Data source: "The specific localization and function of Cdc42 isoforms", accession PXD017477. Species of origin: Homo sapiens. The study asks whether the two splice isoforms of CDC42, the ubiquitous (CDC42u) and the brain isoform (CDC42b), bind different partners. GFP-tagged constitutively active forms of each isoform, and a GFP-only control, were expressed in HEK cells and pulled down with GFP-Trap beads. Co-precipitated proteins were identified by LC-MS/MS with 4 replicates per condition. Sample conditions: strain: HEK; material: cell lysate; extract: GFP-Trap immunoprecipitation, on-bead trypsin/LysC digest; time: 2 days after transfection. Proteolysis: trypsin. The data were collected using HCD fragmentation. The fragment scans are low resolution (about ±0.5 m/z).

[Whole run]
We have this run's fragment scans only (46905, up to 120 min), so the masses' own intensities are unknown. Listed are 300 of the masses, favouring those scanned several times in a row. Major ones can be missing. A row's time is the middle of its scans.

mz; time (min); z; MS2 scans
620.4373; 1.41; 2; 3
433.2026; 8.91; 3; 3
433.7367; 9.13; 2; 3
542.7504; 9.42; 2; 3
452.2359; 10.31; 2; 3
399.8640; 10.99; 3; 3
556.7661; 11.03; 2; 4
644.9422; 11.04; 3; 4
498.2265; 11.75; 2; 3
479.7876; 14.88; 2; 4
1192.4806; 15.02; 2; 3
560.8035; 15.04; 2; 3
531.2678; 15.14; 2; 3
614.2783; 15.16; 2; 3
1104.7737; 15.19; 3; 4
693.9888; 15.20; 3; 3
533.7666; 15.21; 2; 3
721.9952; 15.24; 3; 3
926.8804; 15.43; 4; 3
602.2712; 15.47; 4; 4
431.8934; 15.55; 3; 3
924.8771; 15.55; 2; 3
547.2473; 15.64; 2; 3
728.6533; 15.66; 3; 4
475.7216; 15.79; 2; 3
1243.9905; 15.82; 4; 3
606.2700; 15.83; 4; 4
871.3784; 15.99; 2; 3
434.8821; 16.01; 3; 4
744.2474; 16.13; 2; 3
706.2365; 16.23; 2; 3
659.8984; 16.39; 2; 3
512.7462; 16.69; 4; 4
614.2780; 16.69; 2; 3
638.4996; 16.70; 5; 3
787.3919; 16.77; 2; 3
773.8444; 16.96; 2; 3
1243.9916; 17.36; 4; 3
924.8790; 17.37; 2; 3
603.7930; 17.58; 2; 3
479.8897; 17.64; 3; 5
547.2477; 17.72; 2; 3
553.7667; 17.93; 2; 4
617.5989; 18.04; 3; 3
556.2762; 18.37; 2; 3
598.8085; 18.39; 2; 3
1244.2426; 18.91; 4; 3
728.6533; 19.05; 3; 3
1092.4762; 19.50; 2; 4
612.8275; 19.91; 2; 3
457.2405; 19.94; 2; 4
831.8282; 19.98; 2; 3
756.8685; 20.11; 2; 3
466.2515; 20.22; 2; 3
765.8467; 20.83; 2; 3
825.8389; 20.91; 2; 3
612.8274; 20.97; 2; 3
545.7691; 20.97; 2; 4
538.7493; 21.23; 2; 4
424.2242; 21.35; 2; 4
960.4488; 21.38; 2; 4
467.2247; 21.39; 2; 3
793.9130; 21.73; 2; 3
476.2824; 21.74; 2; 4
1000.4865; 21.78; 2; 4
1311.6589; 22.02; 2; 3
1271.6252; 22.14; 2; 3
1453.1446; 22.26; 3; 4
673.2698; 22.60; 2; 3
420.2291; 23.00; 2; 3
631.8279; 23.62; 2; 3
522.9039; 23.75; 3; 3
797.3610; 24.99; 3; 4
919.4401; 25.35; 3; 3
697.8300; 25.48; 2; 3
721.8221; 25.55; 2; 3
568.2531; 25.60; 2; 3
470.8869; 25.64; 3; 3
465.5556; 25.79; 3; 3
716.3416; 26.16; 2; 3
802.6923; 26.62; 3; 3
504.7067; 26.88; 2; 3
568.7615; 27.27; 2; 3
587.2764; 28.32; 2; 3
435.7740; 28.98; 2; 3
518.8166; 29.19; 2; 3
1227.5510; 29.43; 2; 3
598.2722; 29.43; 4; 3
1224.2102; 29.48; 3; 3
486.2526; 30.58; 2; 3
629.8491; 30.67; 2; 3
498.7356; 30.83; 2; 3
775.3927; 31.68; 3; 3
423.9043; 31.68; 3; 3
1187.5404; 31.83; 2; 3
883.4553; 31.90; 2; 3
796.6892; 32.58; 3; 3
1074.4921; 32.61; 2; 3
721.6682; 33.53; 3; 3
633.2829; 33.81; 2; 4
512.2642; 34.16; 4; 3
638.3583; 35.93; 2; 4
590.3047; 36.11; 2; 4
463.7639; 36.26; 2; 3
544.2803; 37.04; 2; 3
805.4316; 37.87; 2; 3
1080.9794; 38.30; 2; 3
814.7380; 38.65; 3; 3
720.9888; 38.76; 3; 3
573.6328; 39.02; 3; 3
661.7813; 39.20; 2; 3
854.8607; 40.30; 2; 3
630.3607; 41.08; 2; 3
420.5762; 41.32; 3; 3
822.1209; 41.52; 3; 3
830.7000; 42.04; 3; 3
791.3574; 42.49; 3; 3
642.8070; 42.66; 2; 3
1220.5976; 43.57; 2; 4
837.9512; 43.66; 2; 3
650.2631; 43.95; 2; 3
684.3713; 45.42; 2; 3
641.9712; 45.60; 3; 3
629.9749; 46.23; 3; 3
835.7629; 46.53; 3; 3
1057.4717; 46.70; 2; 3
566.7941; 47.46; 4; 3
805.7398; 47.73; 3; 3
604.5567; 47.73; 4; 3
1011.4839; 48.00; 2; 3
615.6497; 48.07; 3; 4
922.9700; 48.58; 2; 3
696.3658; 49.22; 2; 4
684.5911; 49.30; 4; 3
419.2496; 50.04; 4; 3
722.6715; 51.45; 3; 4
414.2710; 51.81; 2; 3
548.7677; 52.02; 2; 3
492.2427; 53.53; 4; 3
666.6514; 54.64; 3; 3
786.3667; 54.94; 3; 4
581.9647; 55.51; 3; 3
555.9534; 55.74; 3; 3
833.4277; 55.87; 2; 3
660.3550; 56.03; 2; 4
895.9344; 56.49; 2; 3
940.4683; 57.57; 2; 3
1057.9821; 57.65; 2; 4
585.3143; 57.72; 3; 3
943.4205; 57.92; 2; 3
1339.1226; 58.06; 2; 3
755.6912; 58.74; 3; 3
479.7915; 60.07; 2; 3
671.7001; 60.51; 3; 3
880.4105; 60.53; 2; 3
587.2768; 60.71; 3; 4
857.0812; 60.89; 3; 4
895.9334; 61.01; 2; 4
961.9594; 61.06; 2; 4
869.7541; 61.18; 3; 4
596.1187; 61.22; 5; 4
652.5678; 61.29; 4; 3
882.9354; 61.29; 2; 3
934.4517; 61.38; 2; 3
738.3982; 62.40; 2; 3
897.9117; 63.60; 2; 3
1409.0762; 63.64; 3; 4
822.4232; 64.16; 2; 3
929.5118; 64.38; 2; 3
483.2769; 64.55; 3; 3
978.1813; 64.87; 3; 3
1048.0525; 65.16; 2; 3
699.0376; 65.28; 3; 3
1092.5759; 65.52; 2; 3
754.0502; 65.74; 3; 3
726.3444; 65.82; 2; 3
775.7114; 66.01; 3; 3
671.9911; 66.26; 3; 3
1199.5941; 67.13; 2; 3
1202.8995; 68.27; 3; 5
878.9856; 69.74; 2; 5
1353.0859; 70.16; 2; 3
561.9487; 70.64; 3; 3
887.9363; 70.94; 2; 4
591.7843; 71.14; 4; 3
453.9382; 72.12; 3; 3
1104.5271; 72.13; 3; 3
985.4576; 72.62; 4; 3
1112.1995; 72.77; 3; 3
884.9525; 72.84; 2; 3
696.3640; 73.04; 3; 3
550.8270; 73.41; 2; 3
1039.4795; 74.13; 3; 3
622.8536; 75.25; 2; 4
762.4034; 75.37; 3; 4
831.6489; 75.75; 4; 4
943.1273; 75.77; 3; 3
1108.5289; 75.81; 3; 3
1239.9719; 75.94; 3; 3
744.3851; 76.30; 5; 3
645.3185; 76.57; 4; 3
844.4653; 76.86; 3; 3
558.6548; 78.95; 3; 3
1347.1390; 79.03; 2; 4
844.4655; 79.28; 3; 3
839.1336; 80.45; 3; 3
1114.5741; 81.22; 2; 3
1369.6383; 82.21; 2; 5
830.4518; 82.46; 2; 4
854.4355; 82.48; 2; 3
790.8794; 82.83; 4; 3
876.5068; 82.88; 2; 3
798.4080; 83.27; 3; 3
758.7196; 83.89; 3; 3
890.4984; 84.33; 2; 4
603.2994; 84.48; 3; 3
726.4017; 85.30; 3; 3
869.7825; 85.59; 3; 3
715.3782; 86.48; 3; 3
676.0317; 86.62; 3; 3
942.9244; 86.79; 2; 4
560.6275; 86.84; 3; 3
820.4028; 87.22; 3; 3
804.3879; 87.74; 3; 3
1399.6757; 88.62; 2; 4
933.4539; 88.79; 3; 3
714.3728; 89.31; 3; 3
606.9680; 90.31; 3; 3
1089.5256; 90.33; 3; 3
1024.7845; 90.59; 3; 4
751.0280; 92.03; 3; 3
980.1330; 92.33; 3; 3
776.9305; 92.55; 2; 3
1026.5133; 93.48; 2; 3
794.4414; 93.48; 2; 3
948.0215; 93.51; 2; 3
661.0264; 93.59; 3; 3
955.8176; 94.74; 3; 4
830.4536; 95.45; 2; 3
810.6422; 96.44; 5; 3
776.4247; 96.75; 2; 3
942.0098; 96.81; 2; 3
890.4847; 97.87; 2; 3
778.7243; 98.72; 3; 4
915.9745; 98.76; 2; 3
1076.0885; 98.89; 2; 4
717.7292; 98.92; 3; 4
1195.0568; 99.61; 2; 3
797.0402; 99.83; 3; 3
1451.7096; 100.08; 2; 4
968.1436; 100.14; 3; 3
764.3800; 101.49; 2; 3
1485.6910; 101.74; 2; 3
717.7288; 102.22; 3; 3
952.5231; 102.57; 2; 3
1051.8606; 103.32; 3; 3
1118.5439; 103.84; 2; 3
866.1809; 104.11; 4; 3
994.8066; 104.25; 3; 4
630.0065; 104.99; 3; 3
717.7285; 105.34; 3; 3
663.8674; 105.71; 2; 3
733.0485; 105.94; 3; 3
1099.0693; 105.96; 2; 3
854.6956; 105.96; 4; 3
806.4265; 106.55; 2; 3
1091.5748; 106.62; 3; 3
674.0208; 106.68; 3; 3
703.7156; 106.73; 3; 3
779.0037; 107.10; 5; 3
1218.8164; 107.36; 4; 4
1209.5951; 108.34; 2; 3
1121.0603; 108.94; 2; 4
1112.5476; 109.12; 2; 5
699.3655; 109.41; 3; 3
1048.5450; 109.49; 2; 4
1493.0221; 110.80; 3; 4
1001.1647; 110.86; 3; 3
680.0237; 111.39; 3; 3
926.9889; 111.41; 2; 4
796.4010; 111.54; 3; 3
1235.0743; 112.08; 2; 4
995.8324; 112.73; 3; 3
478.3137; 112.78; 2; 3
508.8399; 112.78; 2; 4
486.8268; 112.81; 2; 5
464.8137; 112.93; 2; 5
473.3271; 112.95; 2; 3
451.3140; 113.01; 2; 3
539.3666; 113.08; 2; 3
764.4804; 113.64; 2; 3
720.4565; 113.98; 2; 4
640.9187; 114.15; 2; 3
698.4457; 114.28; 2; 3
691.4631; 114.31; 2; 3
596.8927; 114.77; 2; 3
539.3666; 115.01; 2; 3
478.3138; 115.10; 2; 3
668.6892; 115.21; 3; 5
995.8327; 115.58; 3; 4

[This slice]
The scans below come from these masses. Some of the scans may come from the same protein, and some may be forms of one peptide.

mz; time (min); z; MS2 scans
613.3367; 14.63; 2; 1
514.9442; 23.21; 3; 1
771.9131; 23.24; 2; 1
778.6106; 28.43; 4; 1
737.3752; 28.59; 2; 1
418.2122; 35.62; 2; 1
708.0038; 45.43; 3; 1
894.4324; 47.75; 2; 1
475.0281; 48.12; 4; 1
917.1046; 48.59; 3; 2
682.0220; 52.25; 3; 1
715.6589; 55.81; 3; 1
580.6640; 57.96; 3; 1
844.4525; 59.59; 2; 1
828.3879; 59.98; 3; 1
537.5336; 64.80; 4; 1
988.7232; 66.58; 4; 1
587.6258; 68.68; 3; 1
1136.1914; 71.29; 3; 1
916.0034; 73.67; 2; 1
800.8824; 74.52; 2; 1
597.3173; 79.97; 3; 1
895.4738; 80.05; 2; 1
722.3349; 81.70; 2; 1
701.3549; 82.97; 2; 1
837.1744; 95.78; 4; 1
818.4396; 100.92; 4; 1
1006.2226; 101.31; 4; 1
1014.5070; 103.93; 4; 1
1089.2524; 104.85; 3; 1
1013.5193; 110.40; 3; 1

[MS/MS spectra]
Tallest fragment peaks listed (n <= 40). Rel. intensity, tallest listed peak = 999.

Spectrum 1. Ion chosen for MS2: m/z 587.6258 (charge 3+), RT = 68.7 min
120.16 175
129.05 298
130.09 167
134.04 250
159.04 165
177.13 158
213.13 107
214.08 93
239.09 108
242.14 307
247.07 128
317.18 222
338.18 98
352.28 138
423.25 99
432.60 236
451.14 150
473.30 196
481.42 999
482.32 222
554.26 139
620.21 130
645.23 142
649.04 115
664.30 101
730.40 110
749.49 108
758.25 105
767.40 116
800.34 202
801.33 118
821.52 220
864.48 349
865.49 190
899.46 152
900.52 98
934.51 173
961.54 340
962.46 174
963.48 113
Peak assignments: 120.16 (imm. F), 134.04 (y1), 247.07 (y2), 473.30 (b5), 481.42 (b9^2+), 620.21 (b6), 645.23 (y11^2+), 730.40 (b7-18), 758.25 (b14^2+), 800.34 (y7), 801.33 (y7 isotope), 899.46 (y8), 900.52 (y8 isotope), 961.54 (b9), 962.46 (b9 isotope)
Peptide call: SKDAAFQNVLTHVCLD - very likely

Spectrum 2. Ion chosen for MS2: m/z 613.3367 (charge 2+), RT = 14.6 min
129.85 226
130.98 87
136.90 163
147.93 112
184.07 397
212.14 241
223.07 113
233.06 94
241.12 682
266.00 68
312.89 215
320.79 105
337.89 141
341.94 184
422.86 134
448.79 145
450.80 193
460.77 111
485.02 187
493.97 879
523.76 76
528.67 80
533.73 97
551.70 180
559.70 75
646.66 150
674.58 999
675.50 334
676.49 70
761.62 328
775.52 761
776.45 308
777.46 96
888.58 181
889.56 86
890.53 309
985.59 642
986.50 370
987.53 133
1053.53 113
Peak assignments: 337.89 (y5^2+ or b3), 674.58 (y5), 675.50 (y5 isotope), 775.52 (y6), 776.45 (y6 isotope), 888.58 (y7), 889.56 (y7 isotope)
Peptide call: EAHLTKDQRK - very likely

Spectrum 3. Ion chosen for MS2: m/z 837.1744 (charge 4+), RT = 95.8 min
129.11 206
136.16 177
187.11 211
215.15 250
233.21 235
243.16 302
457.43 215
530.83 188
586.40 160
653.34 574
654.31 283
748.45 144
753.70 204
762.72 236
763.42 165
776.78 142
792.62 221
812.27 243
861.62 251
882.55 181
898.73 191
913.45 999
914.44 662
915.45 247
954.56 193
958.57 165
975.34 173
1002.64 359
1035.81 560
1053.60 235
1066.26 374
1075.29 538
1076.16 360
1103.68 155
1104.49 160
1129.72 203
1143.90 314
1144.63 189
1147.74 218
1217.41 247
Peak assignments: 136.16 (imm. Y), 215.15 (a2), 243.16 (b2), 457.43 (y7^2+), 530.83 (y8^2+), 653.34 (y5), 654.31 (y5 isotope), 898.73 (b23^3+), 913.45 (y7), 914.44 (y7 isotope), 954.56 (b8), 975.34 (b17^2+), 1002.64 (y25^3+), 1053.60 (b9), 1066.26 (b19-18^2+ or y17-18^2+), 1075.29 (b19^2+ or y17^2+), 1103.68 (y18^2+), 1143.90 (b20^2+), 1217.41 (b21^2+)
Peptide call: LEVIERDVVSGSEVLHWVTHFPYPMYSR - very likely

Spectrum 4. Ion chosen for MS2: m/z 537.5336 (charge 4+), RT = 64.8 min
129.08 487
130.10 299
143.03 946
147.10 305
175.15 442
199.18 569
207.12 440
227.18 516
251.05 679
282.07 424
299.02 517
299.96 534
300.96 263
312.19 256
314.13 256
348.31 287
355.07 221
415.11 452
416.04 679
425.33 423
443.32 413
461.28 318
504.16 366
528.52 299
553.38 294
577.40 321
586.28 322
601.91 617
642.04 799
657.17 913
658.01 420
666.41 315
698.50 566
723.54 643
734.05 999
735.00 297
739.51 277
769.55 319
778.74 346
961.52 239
Peak assignments: 175.15 (y1), 199.18 (a2), 227.18 (b2), 312.19 (y2), 314.13 (b3), 425.33 (y3), 461.28 (b4), 528.52 (y8-18^2+), 553.38 (y4), 601.91 (y9^2+), 666.41 (y5), 723.54 (y11^2+)
Peptide call: ILSFIQDQEEDYLKLHR - near certain

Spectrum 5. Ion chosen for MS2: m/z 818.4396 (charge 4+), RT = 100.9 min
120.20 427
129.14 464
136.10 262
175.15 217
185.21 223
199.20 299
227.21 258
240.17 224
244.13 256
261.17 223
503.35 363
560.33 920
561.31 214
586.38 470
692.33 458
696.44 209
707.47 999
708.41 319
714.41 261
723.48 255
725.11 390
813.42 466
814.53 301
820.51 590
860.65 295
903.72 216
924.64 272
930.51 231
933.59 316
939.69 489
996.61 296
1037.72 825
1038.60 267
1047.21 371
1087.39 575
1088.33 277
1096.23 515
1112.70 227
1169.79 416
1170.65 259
Peak assignments: 120.20 (imm. F), 136.10 (imm. Y), 175.15 (y1), 199.20 (a2), 227.21 (b2), 503.35 (y5), 560.33 (y6), 561.31 (y6 isotope), 707.47 (y7), 708.41 (y7 isotope), 820.51 (y8), 860.65 (b16^2+), 930.51 (b18-18^2+), 933.59 (y9), 939.69 (b18^2+), 1037.72 (b20-18^2+), 1096.23 (b21^2+), 1169.79 (b22^2+)
Peptide call: LLQAATNYHNGHTGQLSAITVFLLFGGSLAR - very likely

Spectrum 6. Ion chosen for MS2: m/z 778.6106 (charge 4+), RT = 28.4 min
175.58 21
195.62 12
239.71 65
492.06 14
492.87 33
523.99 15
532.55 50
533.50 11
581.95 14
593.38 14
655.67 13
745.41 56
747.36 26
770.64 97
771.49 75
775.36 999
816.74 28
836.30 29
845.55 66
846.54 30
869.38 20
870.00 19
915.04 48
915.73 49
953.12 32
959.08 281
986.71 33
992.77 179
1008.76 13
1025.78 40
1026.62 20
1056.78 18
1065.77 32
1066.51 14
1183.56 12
Peak assignments: none made
Peptide call: no peptide assigned

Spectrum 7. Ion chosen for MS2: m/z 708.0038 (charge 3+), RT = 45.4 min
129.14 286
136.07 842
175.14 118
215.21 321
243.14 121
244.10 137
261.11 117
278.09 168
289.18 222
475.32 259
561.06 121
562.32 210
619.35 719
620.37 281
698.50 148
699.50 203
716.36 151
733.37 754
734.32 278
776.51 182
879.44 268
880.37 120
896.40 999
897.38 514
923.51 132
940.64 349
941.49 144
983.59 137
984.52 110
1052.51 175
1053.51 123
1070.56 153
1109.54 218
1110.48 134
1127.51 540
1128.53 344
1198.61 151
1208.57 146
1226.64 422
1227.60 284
Peak assignments: 136.07 (imm. Y), 175.14 (y1), 215.21 (a2), 243.14 (b2), 289.18 (y3), 475.32 (y4), 562.32 (y5), 619.35 (y6), 620.37 (y6 isotope), 698.50 (b6), 716.36 (y7-17), 733.37 (y7), 734.32 (y7 isotope), 879.44 (y8-17), 880.37 (y8-17 isotope), 896.40 (y8), 897.38 (y8 isotope), 923.51 (b8-18), 940.64 (y17^2+), 1052.51 (y10), 1053.51 (y10 isotope), 1070.56 (b9), 1109.54 (b10-18), 1110.48 (b10-18 isotope), 1127.51 (b10), 1128.53 (b10 isotope), 1226.64 (b11), 1227.60 (b11 isotope)
Peptide call: ELGLREENEGVYNGSWGGR - near certain

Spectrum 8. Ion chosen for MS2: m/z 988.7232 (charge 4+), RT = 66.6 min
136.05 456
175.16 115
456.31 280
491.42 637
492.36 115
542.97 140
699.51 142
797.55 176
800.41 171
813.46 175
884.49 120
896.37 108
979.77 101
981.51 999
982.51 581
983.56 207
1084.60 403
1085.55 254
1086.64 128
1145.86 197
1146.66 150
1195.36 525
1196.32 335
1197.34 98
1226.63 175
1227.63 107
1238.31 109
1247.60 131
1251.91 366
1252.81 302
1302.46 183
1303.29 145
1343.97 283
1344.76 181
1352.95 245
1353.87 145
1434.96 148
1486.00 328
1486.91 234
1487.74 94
Peak assignments: 136.05 (imm. Y), 175.16 (y1), 456.31 (y4), 491.42 (y9^2+), 542.97 (y10^2+), 699.51 (y6), 797.55 (b22^3+), 813.46 (y7), 884.49 (y8), 981.51 (y9), 982.51 (y9 isotope), 1084.60 (y10), 1085.55 (y10 isotope), 1145.86 (b21^2+), 1226.63 (b11), 1227.63 (b11 isotope), 1247.60 (y11), 1251.91 (b23^2+), 1302.46 (b24^2+), 1352.95 (b25^2+), 1434.96 (b26^2+), 1486.00 (b27^2+)
Peptide call: ELGLREENEGVYN[+0.9840]GSWGGRGEVITTYCPANNEPIAR - toss-up; ELGLREEN[+0.9840]EGVYNGSWGGRGEVITTYCPANNEPIAR - long shot; ELGLREENEGVYNGSWGGRGEVITTYCPANNEPIAR picked at isotope +1 - long shot

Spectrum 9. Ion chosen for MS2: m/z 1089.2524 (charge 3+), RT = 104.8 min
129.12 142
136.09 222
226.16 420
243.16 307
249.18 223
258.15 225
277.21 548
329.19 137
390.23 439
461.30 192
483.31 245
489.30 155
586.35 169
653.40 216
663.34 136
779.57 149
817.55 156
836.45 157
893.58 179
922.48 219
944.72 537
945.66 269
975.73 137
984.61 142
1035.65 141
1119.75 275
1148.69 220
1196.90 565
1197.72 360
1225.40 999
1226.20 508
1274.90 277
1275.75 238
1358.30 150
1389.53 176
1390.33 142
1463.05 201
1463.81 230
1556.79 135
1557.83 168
Peak assignments: 136.09 (imm. Y), 249.18 (a2), 258.15 (y3), 277.21 (b2), 390.23 (b3), 461.30 (a4), 483.31 (y5), 489.30 (b4), 653.40 (y7), 817.55 (b7), 836.45 (y17^2+), 922.48 (y10), 1035.65 (y11), 1119.75 (y22^2+), 1148.69 (y12), 1196.90 (y24^2+), 1225.40 (y25^2+), 1274.90 (y26^2+), 1389.53 (y28^2+), 1556.79 (y16)
Peptide call: YIIVTQVGPGPQILDDPCAHLLGPDGLPKPAA - very likely

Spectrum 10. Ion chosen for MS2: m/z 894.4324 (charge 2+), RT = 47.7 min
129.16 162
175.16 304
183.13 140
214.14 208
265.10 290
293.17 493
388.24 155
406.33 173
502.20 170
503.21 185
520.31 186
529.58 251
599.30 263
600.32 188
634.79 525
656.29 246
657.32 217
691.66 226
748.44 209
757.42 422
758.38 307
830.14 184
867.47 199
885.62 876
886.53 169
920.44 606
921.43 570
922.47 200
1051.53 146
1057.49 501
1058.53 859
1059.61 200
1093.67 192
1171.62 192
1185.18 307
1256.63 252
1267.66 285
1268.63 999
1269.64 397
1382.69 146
Peak assignments: none made
Peptide call: no confident match

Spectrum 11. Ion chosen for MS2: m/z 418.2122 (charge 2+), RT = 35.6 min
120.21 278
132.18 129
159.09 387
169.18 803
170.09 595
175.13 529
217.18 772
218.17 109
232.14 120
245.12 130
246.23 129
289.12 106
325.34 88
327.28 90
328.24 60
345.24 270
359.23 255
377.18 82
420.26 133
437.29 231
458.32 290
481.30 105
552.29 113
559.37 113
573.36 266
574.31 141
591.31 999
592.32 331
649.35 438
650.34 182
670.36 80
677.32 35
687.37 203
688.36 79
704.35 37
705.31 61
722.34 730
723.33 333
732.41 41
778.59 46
Peak assignments: 175.13 (y1), 217.18 (a2), 245.12 (b2), 359.23 (y3), 591.31 (y5), 592.32 (y5 isotope), 687.37 (y6-17), 688.36 (y6-17 isotope), 704.35 (y6)
Peptide call: MLECIAR - very likely

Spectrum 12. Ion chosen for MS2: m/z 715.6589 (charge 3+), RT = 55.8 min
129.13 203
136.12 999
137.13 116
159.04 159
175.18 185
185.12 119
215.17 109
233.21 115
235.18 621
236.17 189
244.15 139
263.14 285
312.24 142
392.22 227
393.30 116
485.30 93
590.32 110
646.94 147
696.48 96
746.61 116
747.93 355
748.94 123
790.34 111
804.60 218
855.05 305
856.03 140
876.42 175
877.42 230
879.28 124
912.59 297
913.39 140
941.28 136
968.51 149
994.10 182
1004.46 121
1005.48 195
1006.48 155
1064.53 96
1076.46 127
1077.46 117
Peak assignments: 136.12 (imm. Y), 159.04 (b2), 175.18 (y1), 590.32 (y11^2+), 646.94 (y12^2+), 696.48 (y13^2+), 747.93 (y14^2+), 804.60 (y15^2+), 855.05 (y16^2+), 912.59 (y17^2+), 994.10 (y18^2+), 1064.53 (y10)
Peptide call: ASYDTLCVLDGDKDSVNCAR - very likely

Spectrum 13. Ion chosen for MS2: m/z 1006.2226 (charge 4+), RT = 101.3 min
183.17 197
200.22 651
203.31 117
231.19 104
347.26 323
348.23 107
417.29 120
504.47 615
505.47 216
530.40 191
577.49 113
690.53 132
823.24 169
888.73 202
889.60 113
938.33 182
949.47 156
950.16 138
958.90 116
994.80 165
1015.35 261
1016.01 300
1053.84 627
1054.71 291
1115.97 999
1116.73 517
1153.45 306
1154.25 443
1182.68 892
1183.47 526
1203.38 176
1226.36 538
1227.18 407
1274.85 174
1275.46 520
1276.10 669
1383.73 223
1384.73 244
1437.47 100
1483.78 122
Peak assignments: 183.17 (b2-17), 200.22 (b2), 347.26 (b3), 577.49 (y5), 690.53 (y19-18^3+), 823.24 (y15^2+), 888.73 (y16^2+), 938.33 (y17^2+), 994.80 (y18^2+), 1015.35 (y28^3+), 1053.84 (y29^3+), 1115.97 (y30^3+), 1153.45 (y31^3+), 1182.68 (y32^3+), 1203.38 (y22^2+), 1226.36 (y33^3+), 1437.47 (y26^2+)
Peptide call: AQFMSLWDGLDTDHSCQVIVMGATNRPQDLDSAIMR - very likely

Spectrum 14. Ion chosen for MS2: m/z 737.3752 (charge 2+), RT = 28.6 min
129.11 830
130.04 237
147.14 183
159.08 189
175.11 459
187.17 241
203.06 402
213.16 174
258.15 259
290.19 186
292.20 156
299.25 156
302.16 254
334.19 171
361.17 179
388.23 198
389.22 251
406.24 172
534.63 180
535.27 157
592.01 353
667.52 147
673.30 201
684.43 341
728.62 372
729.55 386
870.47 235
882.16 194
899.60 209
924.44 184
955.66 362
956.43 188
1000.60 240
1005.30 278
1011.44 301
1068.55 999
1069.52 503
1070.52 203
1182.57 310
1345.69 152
Peak assignments: 159.08 (imm. W), 175.11 (y1), 292.20 (b2), 388.23 (b3-18), 389.22 (b3-17), 406.24 (b3), 535.27 (y9^2+), 592.01 (y10^2+), 673.30 (y11^2+), 684.43 (y6), 728.62 (precursor-18^2+), 870.47 (y7), 1068.55 (y9), 1069.52 (y9 isotope), 1182.57 (y10), 1345.69 (y11)
Peptide call: KYNPTWHCIVGR - very likely

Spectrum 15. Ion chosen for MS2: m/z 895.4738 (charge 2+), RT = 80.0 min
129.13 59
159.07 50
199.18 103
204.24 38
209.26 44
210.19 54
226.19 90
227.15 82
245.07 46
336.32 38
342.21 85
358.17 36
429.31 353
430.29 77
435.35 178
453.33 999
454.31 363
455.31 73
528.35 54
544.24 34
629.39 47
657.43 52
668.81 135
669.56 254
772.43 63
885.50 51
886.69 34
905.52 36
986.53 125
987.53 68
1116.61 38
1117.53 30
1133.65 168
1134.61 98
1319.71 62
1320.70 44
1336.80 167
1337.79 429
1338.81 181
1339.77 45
Peak assignments: 129.13 (y1-18), 159.07 (imm. W), 199.18 (a2), 204.24 (y2), 209.26 (b2-18), 210.19 (b2-17), 227.15 (b2), 342.21 (b3), 429.31 (y4), 430.29 (y4 isotope), 453.33 (b4-18), 454.31 (b4-18 isotope), 528.35 (y5), 629.39 (a5), 772.43 (y7), 885.50 (y8), 905.52 (b7), 986.53 (y9), 987.53 (y9 isotope), 1116.61 (y10-17), 1117.53 (y10-17 isotope), 1133.65 (y10), 1134.61 (y10 isotope), 1319.71 (y11), 1320.70 (y11 isotope)
Peptide call: LLDEWFTLDEVPKGK - near certain

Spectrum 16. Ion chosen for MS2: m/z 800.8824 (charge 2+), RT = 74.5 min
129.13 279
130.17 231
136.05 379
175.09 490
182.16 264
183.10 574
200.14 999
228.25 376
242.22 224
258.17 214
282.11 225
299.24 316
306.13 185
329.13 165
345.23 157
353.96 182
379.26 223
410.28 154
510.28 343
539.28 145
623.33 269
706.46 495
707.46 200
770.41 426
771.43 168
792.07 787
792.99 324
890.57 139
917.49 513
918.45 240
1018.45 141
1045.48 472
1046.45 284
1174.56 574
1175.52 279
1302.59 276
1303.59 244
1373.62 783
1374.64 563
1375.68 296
Peak assignments: 175.09 (y1), 200.14 (a2), 228.25 (b2), 258.17 (y2-18), 282.11 (b3-17), 299.24 (b3), 379.26 (y3), 410.28 (b4-17), 510.28 (y4), 539.28 (b5-17), 623.33 (y5), 770.41 (y6), 771.43 (y6 isotope), 792.07 (precursor-18^2+), 917.49 (y7), 918.45 (y7 isotope), 1045.48 (y8), 1046.45 (y8 isotope), 1174.56 (y9), 1175.52 (y9 isotope), 1302.59 (y10), 1303.59 (y10 isotope), 1373.62 (y11), 1374.64 (y11 isotope)
Peptide call: QVAQEQFFLMCTR - very likely

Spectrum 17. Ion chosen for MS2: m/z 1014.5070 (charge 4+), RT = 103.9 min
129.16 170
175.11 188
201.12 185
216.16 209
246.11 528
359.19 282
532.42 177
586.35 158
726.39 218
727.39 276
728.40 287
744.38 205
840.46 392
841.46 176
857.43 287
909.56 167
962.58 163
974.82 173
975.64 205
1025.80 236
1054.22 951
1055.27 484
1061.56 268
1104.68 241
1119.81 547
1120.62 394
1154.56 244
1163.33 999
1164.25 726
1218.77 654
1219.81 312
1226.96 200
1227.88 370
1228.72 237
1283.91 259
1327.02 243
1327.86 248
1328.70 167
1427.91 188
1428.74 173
Peak assignments: 129.16 (y1-18), 246.11 (b2), 359.19 (b3), 532.42 (y5), 726.39 (b7-18), 727.39 (b7-17), 744.38 (b7), 840.46 (b8-17), 841.46 (b8-17 isotope), 857.43 (b8), 909.56 (b17^2+), 974.82 (b18^2+ or y17^2+), 1025.80 (y18^2+), 1054.22 (y19^2+ or b20^2+), 1104.68 (y10), 1119.81 (y20^2+), 1154.56 (y21-17^2+ or y21-18^2+), 1163.33 (y21^2+), 1226.96 (y22^2+ or y34-18^3+), 1283.91 (y23^2+), 1327.02 (y24^2+), 1427.91 (y26^2+)
Peptide call: MNIANTVISQENSSLQSMGTDQLLDLFTLDKDGKAEK - very likely

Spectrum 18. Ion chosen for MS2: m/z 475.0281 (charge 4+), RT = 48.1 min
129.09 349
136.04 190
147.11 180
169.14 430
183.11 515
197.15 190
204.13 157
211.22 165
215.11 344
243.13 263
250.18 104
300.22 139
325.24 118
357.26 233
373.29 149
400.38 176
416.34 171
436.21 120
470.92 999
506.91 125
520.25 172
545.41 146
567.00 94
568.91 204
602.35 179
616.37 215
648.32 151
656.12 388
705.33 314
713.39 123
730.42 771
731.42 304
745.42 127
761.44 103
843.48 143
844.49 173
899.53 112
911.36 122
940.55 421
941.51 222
Peak assignments: 129.09 (y1-18), 136.04 (imm. Y), 147.11 (y1), 215.11 (a2), 243.13 (b2), 357.26 (b3), 416.34 (y3), 520.25 (b4), 545.41 (y4), 568.91 (y10^2+), 616.37 (y5), 648.32 (b5), 713.39 (y6-17), 730.42 (y6), 731.42 (y6 isotope), 761.44 (b6), 843.48 (y7), 940.55 (y8), 941.51 (y8 isotope)
Peptide call: LENYKIPVPINAELRK - near certain

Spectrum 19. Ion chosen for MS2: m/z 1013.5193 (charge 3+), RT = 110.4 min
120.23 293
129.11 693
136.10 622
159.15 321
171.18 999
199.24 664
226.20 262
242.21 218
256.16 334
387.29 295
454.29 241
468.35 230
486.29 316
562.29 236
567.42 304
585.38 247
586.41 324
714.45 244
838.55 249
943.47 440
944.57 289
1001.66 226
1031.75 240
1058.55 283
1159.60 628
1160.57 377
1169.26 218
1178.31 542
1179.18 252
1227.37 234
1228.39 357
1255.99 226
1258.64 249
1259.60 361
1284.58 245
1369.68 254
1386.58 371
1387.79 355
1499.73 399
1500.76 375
Peak assignments: 129.11 (y1-18), 136.10 (imm. Y), 159.15 (imm. W), 171.18 (a2), 199.24 (b2), 256.16 (b3), 454.29 (b5-18), 585.38 (b6), 943.47 (y8), 944.57 (y8 isotope), 1058.55 (y9), 1159.60 (y10), 1160.57 (y10 isotope), 1169.26 (y20-18^2+), 1178.31 (y20^2+), 1227.37 (y21^2+), 1258.64 (y11), 1284.58 (y22^2+), 1369.68 (y12-17), 1386.58 (y12), 1499.73 (y13), 1500.76 (y13 isotope)
Peptide call: VVGSELVDTYTVYIIQVTDGSHEWTVK - very likely

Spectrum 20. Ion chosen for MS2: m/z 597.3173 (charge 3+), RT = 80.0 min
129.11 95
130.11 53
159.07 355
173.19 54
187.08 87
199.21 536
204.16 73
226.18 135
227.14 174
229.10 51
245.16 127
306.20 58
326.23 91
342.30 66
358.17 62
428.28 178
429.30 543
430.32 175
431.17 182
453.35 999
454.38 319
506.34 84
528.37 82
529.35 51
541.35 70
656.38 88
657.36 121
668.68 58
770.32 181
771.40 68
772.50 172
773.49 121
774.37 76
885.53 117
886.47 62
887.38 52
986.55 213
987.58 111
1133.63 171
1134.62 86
The same neutral mass as scan 15, at another charge and at about the same time. Shared peaks include scan 15's b2, b3, y2, y4, y5, y7, y8 and y9.
Peak assignments: 129.11 (y1-18), 159.07 (imm. W), 187.08 (y2-17), 199.21 (a2), 204.16 (y2), 227.14 (b2), 342.30 (b3), 429.30 (y4), 430.32 (y4 isotope), 453.35 (b7^2+), 528.37 (y5), 657.36 (y6 or b5), 772.50 (y7), 885.53 (y8), 886.47 (y8 isotope), 986.55 (y9), 987.58 (y9 isotope), 1133.63 (y10 or b9)
Peptide call: LLDEWFTLDEVPKGK - near certain

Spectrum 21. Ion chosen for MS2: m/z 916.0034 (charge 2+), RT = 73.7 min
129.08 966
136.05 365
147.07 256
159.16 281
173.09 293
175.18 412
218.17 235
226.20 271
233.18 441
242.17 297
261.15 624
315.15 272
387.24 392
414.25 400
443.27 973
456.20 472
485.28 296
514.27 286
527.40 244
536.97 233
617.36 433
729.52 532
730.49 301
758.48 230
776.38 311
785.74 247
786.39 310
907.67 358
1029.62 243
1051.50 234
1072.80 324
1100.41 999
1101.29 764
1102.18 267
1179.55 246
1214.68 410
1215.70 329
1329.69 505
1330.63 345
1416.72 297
Peak assignments: 129.08 (y1-18), 147.07 (y1), 159.16 (imm. W), 218.17 (y2), 233.18 (a2), 261.15 (b2), 443.27 (y4), 485.28 (b4-17), 514.27 (y5), 617.36 (y6 or b5), 729.52 (y13^2+), 786.39 (y14^2+), 1029.62 (y9), 1214.68 (y11), 1215.70 (y11 isotope), 1329.69 (y12), 1330.63 (y12 isotope)
Peptide call: FLLKDGQLWLCAPQAK - very likely

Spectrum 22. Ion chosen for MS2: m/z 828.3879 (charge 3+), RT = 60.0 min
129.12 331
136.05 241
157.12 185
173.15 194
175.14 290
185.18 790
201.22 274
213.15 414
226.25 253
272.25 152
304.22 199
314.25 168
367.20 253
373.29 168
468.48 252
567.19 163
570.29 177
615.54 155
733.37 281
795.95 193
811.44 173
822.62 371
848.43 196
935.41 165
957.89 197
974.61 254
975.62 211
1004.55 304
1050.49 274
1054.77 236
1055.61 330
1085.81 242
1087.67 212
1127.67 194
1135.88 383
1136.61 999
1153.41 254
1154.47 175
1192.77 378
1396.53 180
Peak assignments: 136.05 (imm. Y), 157.12 (y1-18), 175.14 (y1), 185.18 (a2), 213.15 (b2), 304.22 (y2), 314.25 (b3), 367.20 (y5^2+), 468.48 (y7^2+), 570.29 (y4), 733.37 (y5), 811.44 (b7), 822.62 (precursor-18^3+), 848.43 (y6), 935.41 (y7), 957.89 (b16^2+), 974.61 (b8), 1050.49 (y8), 1085.81 (y17^2+), 1087.67 (b9), 1135.88 (y18^2+), 1153.41 (y9), 1154.47 (y9 isotope), 1192.77 (y19^2+), 1396.53 (y11)
Peptide call: VLTVLREYINECDSDYHEER - very likely

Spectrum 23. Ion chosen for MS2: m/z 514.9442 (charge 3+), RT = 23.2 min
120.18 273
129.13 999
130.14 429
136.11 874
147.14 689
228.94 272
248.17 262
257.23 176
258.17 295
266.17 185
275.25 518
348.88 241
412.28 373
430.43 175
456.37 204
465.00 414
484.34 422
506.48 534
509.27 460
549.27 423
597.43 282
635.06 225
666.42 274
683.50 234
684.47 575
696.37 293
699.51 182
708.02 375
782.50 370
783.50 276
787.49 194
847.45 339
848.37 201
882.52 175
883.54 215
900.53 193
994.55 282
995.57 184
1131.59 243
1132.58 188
Peak assignments: 120.18 (imm. F), 136.11 (imm. Y), 147.14 (y1), 257.23 (y2-18), 258.17 (y2-17), 275.25 (y2), 348.88 (y5^2+), 412.28 (y3), 430.43 (y6^2+), 456.37 (a4), 484.34 (b4), 509.27 (precursor-18^3+), 549.27 (y4), 597.43 (b5), 635.06 (b10^2+), 666.42 (b6-18), 684.47 (b6), 696.37 (y5), 847.45 (b7), 848.37 (b7 isotope), 994.55 (b8), 995.57 (b8 isotope), 1131.59 (b9), 1132.58 (b9 isotope)
Peptide call: VREVLSYFHHQK - near certain

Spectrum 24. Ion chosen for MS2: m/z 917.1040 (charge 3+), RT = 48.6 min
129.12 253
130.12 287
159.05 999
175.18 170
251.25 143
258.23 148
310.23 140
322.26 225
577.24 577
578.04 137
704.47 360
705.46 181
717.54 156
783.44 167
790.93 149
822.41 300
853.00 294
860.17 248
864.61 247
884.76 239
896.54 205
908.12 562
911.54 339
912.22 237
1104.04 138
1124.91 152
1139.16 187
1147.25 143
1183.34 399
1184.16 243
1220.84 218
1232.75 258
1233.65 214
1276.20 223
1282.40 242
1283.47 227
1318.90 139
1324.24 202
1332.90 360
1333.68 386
Peak assignments: none made
Peptide call: unknown

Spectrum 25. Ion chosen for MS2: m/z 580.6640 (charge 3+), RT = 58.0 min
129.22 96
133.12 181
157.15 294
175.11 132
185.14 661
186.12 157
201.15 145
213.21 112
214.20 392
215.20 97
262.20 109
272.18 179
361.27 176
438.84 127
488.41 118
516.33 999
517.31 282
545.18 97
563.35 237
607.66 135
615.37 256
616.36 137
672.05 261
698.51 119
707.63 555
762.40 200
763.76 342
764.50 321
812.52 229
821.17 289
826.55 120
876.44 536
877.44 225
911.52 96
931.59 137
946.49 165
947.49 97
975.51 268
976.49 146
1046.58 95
Peak assignments: 157.15 (y1-18), 175.11 (y1), 214.20 (b2), 563.35 (b10^2+), 607.66 (y10^2+), 615.37 (y5), 616.36 (y5 isotope), 672.05 (y11^2+), 698.51 (y12-18^2+), 707.63 (y12^2+), 763.76 (y13^2+), 821.17 (y14^2+)
Peptide call: VNLAELEKEVGNLRR - near certain

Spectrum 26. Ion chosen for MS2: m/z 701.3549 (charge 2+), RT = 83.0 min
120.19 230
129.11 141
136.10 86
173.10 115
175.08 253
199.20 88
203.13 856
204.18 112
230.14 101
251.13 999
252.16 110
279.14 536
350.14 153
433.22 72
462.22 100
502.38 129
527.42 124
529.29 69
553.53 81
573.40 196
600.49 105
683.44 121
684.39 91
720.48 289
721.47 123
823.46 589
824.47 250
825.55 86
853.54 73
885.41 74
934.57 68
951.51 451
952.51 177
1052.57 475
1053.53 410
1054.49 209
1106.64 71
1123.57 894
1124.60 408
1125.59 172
Peak assignments: 175.08 (y1), 251.13 (a2), 279.14 (b2), 350.14 (b3), 433.22 (b4-18), 502.38 (y4), 553.53 (y10-18^2+), 573.40 (y5), 720.48 (y6), 721.47 (y6 isotope), 823.46 (y7), 824.47 (y7 isotope), 934.57 (y8-17), 951.51 (y8), 952.51 (y8 isotope), 1052.57 (y9), 1106.64 (y10-17), 1123.57 (y10), 1124.60 (y10 isotope)
Peptide call: FMATQCFATLIR - very likely

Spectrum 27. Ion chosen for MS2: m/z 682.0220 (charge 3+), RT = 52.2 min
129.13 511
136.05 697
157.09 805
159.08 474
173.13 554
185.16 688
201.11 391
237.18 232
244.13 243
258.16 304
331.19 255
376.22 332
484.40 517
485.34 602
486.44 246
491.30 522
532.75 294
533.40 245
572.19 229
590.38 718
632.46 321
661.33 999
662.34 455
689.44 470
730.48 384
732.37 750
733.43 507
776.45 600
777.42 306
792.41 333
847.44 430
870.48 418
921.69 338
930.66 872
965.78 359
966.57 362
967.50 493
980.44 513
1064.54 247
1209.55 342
Peak assignments: 136.05 (imm. Y), 157.09 (y1-18 or a2), 185.16 (b2), 237.18 (y4-18^2+), 244.13 (y2-18 or a3), 331.19 (y6^2+), 376.22 (y3), 491.30 (y4), 572.19 (y5-18), 590.38 (y5), 661.33 (y6), 662.34 (y6 isotope), 730.48 (y13^2+), 732.37 (y7), 930.66 (y17^2+), 1209.55 (y11)
Peptide call: LASTLVHLGEYQAAVDNSR - near certain

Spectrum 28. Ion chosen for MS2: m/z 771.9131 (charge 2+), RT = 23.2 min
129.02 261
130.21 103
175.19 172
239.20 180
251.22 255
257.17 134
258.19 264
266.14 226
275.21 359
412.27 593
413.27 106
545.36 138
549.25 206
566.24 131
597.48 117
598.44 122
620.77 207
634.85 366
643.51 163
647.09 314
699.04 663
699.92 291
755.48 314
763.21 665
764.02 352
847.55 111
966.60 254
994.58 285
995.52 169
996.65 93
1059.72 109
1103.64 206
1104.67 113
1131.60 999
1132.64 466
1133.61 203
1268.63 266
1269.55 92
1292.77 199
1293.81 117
Same neutral mass as scan 23, at another charge and at about the same time. Recurring here: that scan's b5, b7, b8, b9, b10^2+, y2, y3 and y4.
Peak assignments: 129.02 (y1-18), 239.20 (b2-17), 257.17 (y2-18), 258.19 (y2-17), 275.21 (y2), 412.27 (y3), 413.27 (y3 isotope), 549.25 (y4), 597.48 (b5), 634.85 (b10^2+), 699.04 (b11^2+), 763.21 (precursor-18^2+), 847.55 (b7), 966.60 (a8), 994.58 (b8), 995.52 (b8 isotope), 1059.72 (y8), 1103.64 (a9), 1131.60 (b9), 1132.64 (b9 isotope), 1268.63 (b10), 1269.55 (b10 isotope)
Peptide call: VREVLSYFHHQK - near certain

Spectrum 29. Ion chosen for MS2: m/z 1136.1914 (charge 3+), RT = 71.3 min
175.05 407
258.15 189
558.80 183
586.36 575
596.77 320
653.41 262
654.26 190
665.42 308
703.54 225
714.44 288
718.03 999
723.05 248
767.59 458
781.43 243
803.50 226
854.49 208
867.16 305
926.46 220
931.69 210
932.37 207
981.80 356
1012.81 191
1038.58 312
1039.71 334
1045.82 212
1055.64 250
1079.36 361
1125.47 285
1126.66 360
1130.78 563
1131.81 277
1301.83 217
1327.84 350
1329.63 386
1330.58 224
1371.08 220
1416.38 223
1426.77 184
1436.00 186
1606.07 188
Peak assignments: 175.05 (y1), 596.77 (b10^2+), 653.41 (b11^2+), 665.42 (y12^2+), 718.03 (b12^2+), 723.05 (y13^2+), 767.59 (b13^2+), 867.16 (b15^2+), 931.69 (b16^2+), 981.80 (b17^2+), 1038.58 (y9), 1039.71 (b18^2+), 1079.36 (b9), 1125.47 (y10), 1329.63 (y12), 1330.58 (y12 isotope), 1371.08 (b25^2+)
Peptide call: NENVDRHVDLLEVAQETDGFSGSDLKEMCR - very likely

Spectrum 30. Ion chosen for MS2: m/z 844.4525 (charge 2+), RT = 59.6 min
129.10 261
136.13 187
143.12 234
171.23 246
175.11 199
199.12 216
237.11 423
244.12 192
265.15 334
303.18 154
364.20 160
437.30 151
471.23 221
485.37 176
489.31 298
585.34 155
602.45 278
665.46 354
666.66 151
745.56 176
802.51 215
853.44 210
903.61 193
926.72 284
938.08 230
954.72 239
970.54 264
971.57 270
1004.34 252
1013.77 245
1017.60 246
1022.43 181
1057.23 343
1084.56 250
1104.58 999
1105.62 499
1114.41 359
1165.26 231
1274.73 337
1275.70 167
Peak assignments: 143.12 (a2), 171.23 (b2), 471.23 (b5), 489.31 (y4), 585.34 (y5-17), 602.45 (y5), 802.51 (y7), 903.61 (y8), 1017.60 (y9), 1104.58 (y10), 1105.62 (y10 isotope), 1274.73 (y12), 1275.70 (y12 isotope)
Peptide call: AVDQGISNTSLLNSRI - near certain

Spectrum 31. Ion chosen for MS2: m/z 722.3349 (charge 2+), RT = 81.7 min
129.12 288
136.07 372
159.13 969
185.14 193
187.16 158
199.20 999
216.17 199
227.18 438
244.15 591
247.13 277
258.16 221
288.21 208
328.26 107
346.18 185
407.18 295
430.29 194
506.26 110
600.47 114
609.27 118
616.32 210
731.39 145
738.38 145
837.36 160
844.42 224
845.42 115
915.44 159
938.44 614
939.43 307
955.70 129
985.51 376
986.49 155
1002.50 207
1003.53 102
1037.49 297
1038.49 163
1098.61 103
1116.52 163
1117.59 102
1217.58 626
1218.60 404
Peak assignments: 129.12 (y1-18), 159.13 (imm. W), 407.18 (b3), 506.26 (b4 or y4), 609.27 (y5), 738.38 (y6), 837.36 (y7), 938.44 (y8), 939.43 (y8 isotope), 1037.49 (y9), 1038.49 (y9 isotope)
Peptide call: YGWVTVECDMLK - very likely

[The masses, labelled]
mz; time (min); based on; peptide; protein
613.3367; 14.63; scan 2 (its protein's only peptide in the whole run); EAHLTKDQRK; TBCCD1 (rests on one peptide)
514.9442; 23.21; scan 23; VREVLSYFHHQK; NCAPG2
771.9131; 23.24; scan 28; VREVLSYFHHQK; NCAPG2
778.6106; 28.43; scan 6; not assigned; -
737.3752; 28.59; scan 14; KYNPTWHCIVGR; DYNLL1 (or a close relative)
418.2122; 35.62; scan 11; MLECIAR; NCAPG2
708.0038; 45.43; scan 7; ELGLREENEGVYNGSWGGR; ALDH7A1
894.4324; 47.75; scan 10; not assigned; -
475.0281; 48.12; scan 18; LENYKIPVPINAELRK; BTAF1
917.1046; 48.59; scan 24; not assigned; -
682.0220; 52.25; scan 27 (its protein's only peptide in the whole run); LASTLVHLGEYQAAVDNSR; CLTCL1 (rests on one peptide)
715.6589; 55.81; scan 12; ASYDTLCVLDGDKDSVNCAR; USP9X
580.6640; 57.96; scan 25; VNLAELEKEVGNLRR; DAAM2
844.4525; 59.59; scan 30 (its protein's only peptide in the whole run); AVDQGISNTSLLNSRI; MTFR2 (rests on one peptide)
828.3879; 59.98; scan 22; VLTVLREYINECDSDYHEER; USP9X
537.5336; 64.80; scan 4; ILSFIQDQEEDYLKLHR; NCAPG2
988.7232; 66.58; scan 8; ELGLREENEGVYN[+0.9840]GSWGGRGEVITTYCPANNEPIAR (uncertain); ALDH7A1, if the peptide is right
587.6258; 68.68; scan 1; SKDAAFQNVLTHVCLD; ATAD1
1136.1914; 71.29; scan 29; NENVDRHVDLLEVAQETDGFSGSDLKEMCR; ATAD1
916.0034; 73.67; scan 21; FLLKDGQLWLCAPQAK; USP9X (or a close relative)
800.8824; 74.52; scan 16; QVAQEQFFLMCTR; USP9X
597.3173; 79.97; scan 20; LLDEWFTLDEVPKGK; ESYT2
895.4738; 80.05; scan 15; LLDEWFTLDEVPKGK; ESYT2
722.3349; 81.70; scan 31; YGWVTVECDMLK; ZC3HC1
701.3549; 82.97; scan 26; FMATQCFATLIR; BTAF1
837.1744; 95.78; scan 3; LEVIERDVVSGSEVLHWVTHFPYPMYSR; STARD7
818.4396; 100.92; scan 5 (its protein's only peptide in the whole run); LLQAATNYHNGHTGQLSAITVFLLFGGSLAR; MPDU1 (rests on one peptide)
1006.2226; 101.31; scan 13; AQFMSLWDGLDTDHSCQVIVMGATNRPQDLDSAIMR; ATAD1
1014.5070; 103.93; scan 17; MNIANTVISQENSSLQSMGTDQLLDLFTLDKDGKAEK; BTAF1
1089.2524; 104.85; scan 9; YIIVTQVGPGPQILDDPCAHLLGPDGLPKPAA; MVD
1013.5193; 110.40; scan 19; VVGSELVDTYTVYIIQVTDGSHEWTVK; NISCH

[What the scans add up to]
- Scans 1, 13 and 29: 3 peptides of Outer mitochondrial transmembrane helix translocase (ATAD1, Q8NBU5). These scans cover residues 214-249, 275-304 and 346-361 of its 361 residues.
- Scans 4, 11, 23 and 28: 3 peptides of Condensin-2 complex subunit G2 (NCAPG2, Q86XI2). These scans cover residues 306-317, 858-874 and 961-967 of its 1143 residues.
- Scans 12, 16, 21 and 22: 4 peptides of Ubiquitin carboxyl-terminal hydrolase 9X (USP9X, Q93008). These scans cover residues 663-678, 825-844, 853-872 and 1330-1342 of its 2554 residues. 1 of the peptides could also come from a close relative.
- Scans 17, 18 and 26: 3 peptides of TATA-binding protein-associated factor 172 (BTAF1, O14981). These scans cover residues 1204-1215, 1253-1268 and 1772-1808 of its 1849 residues.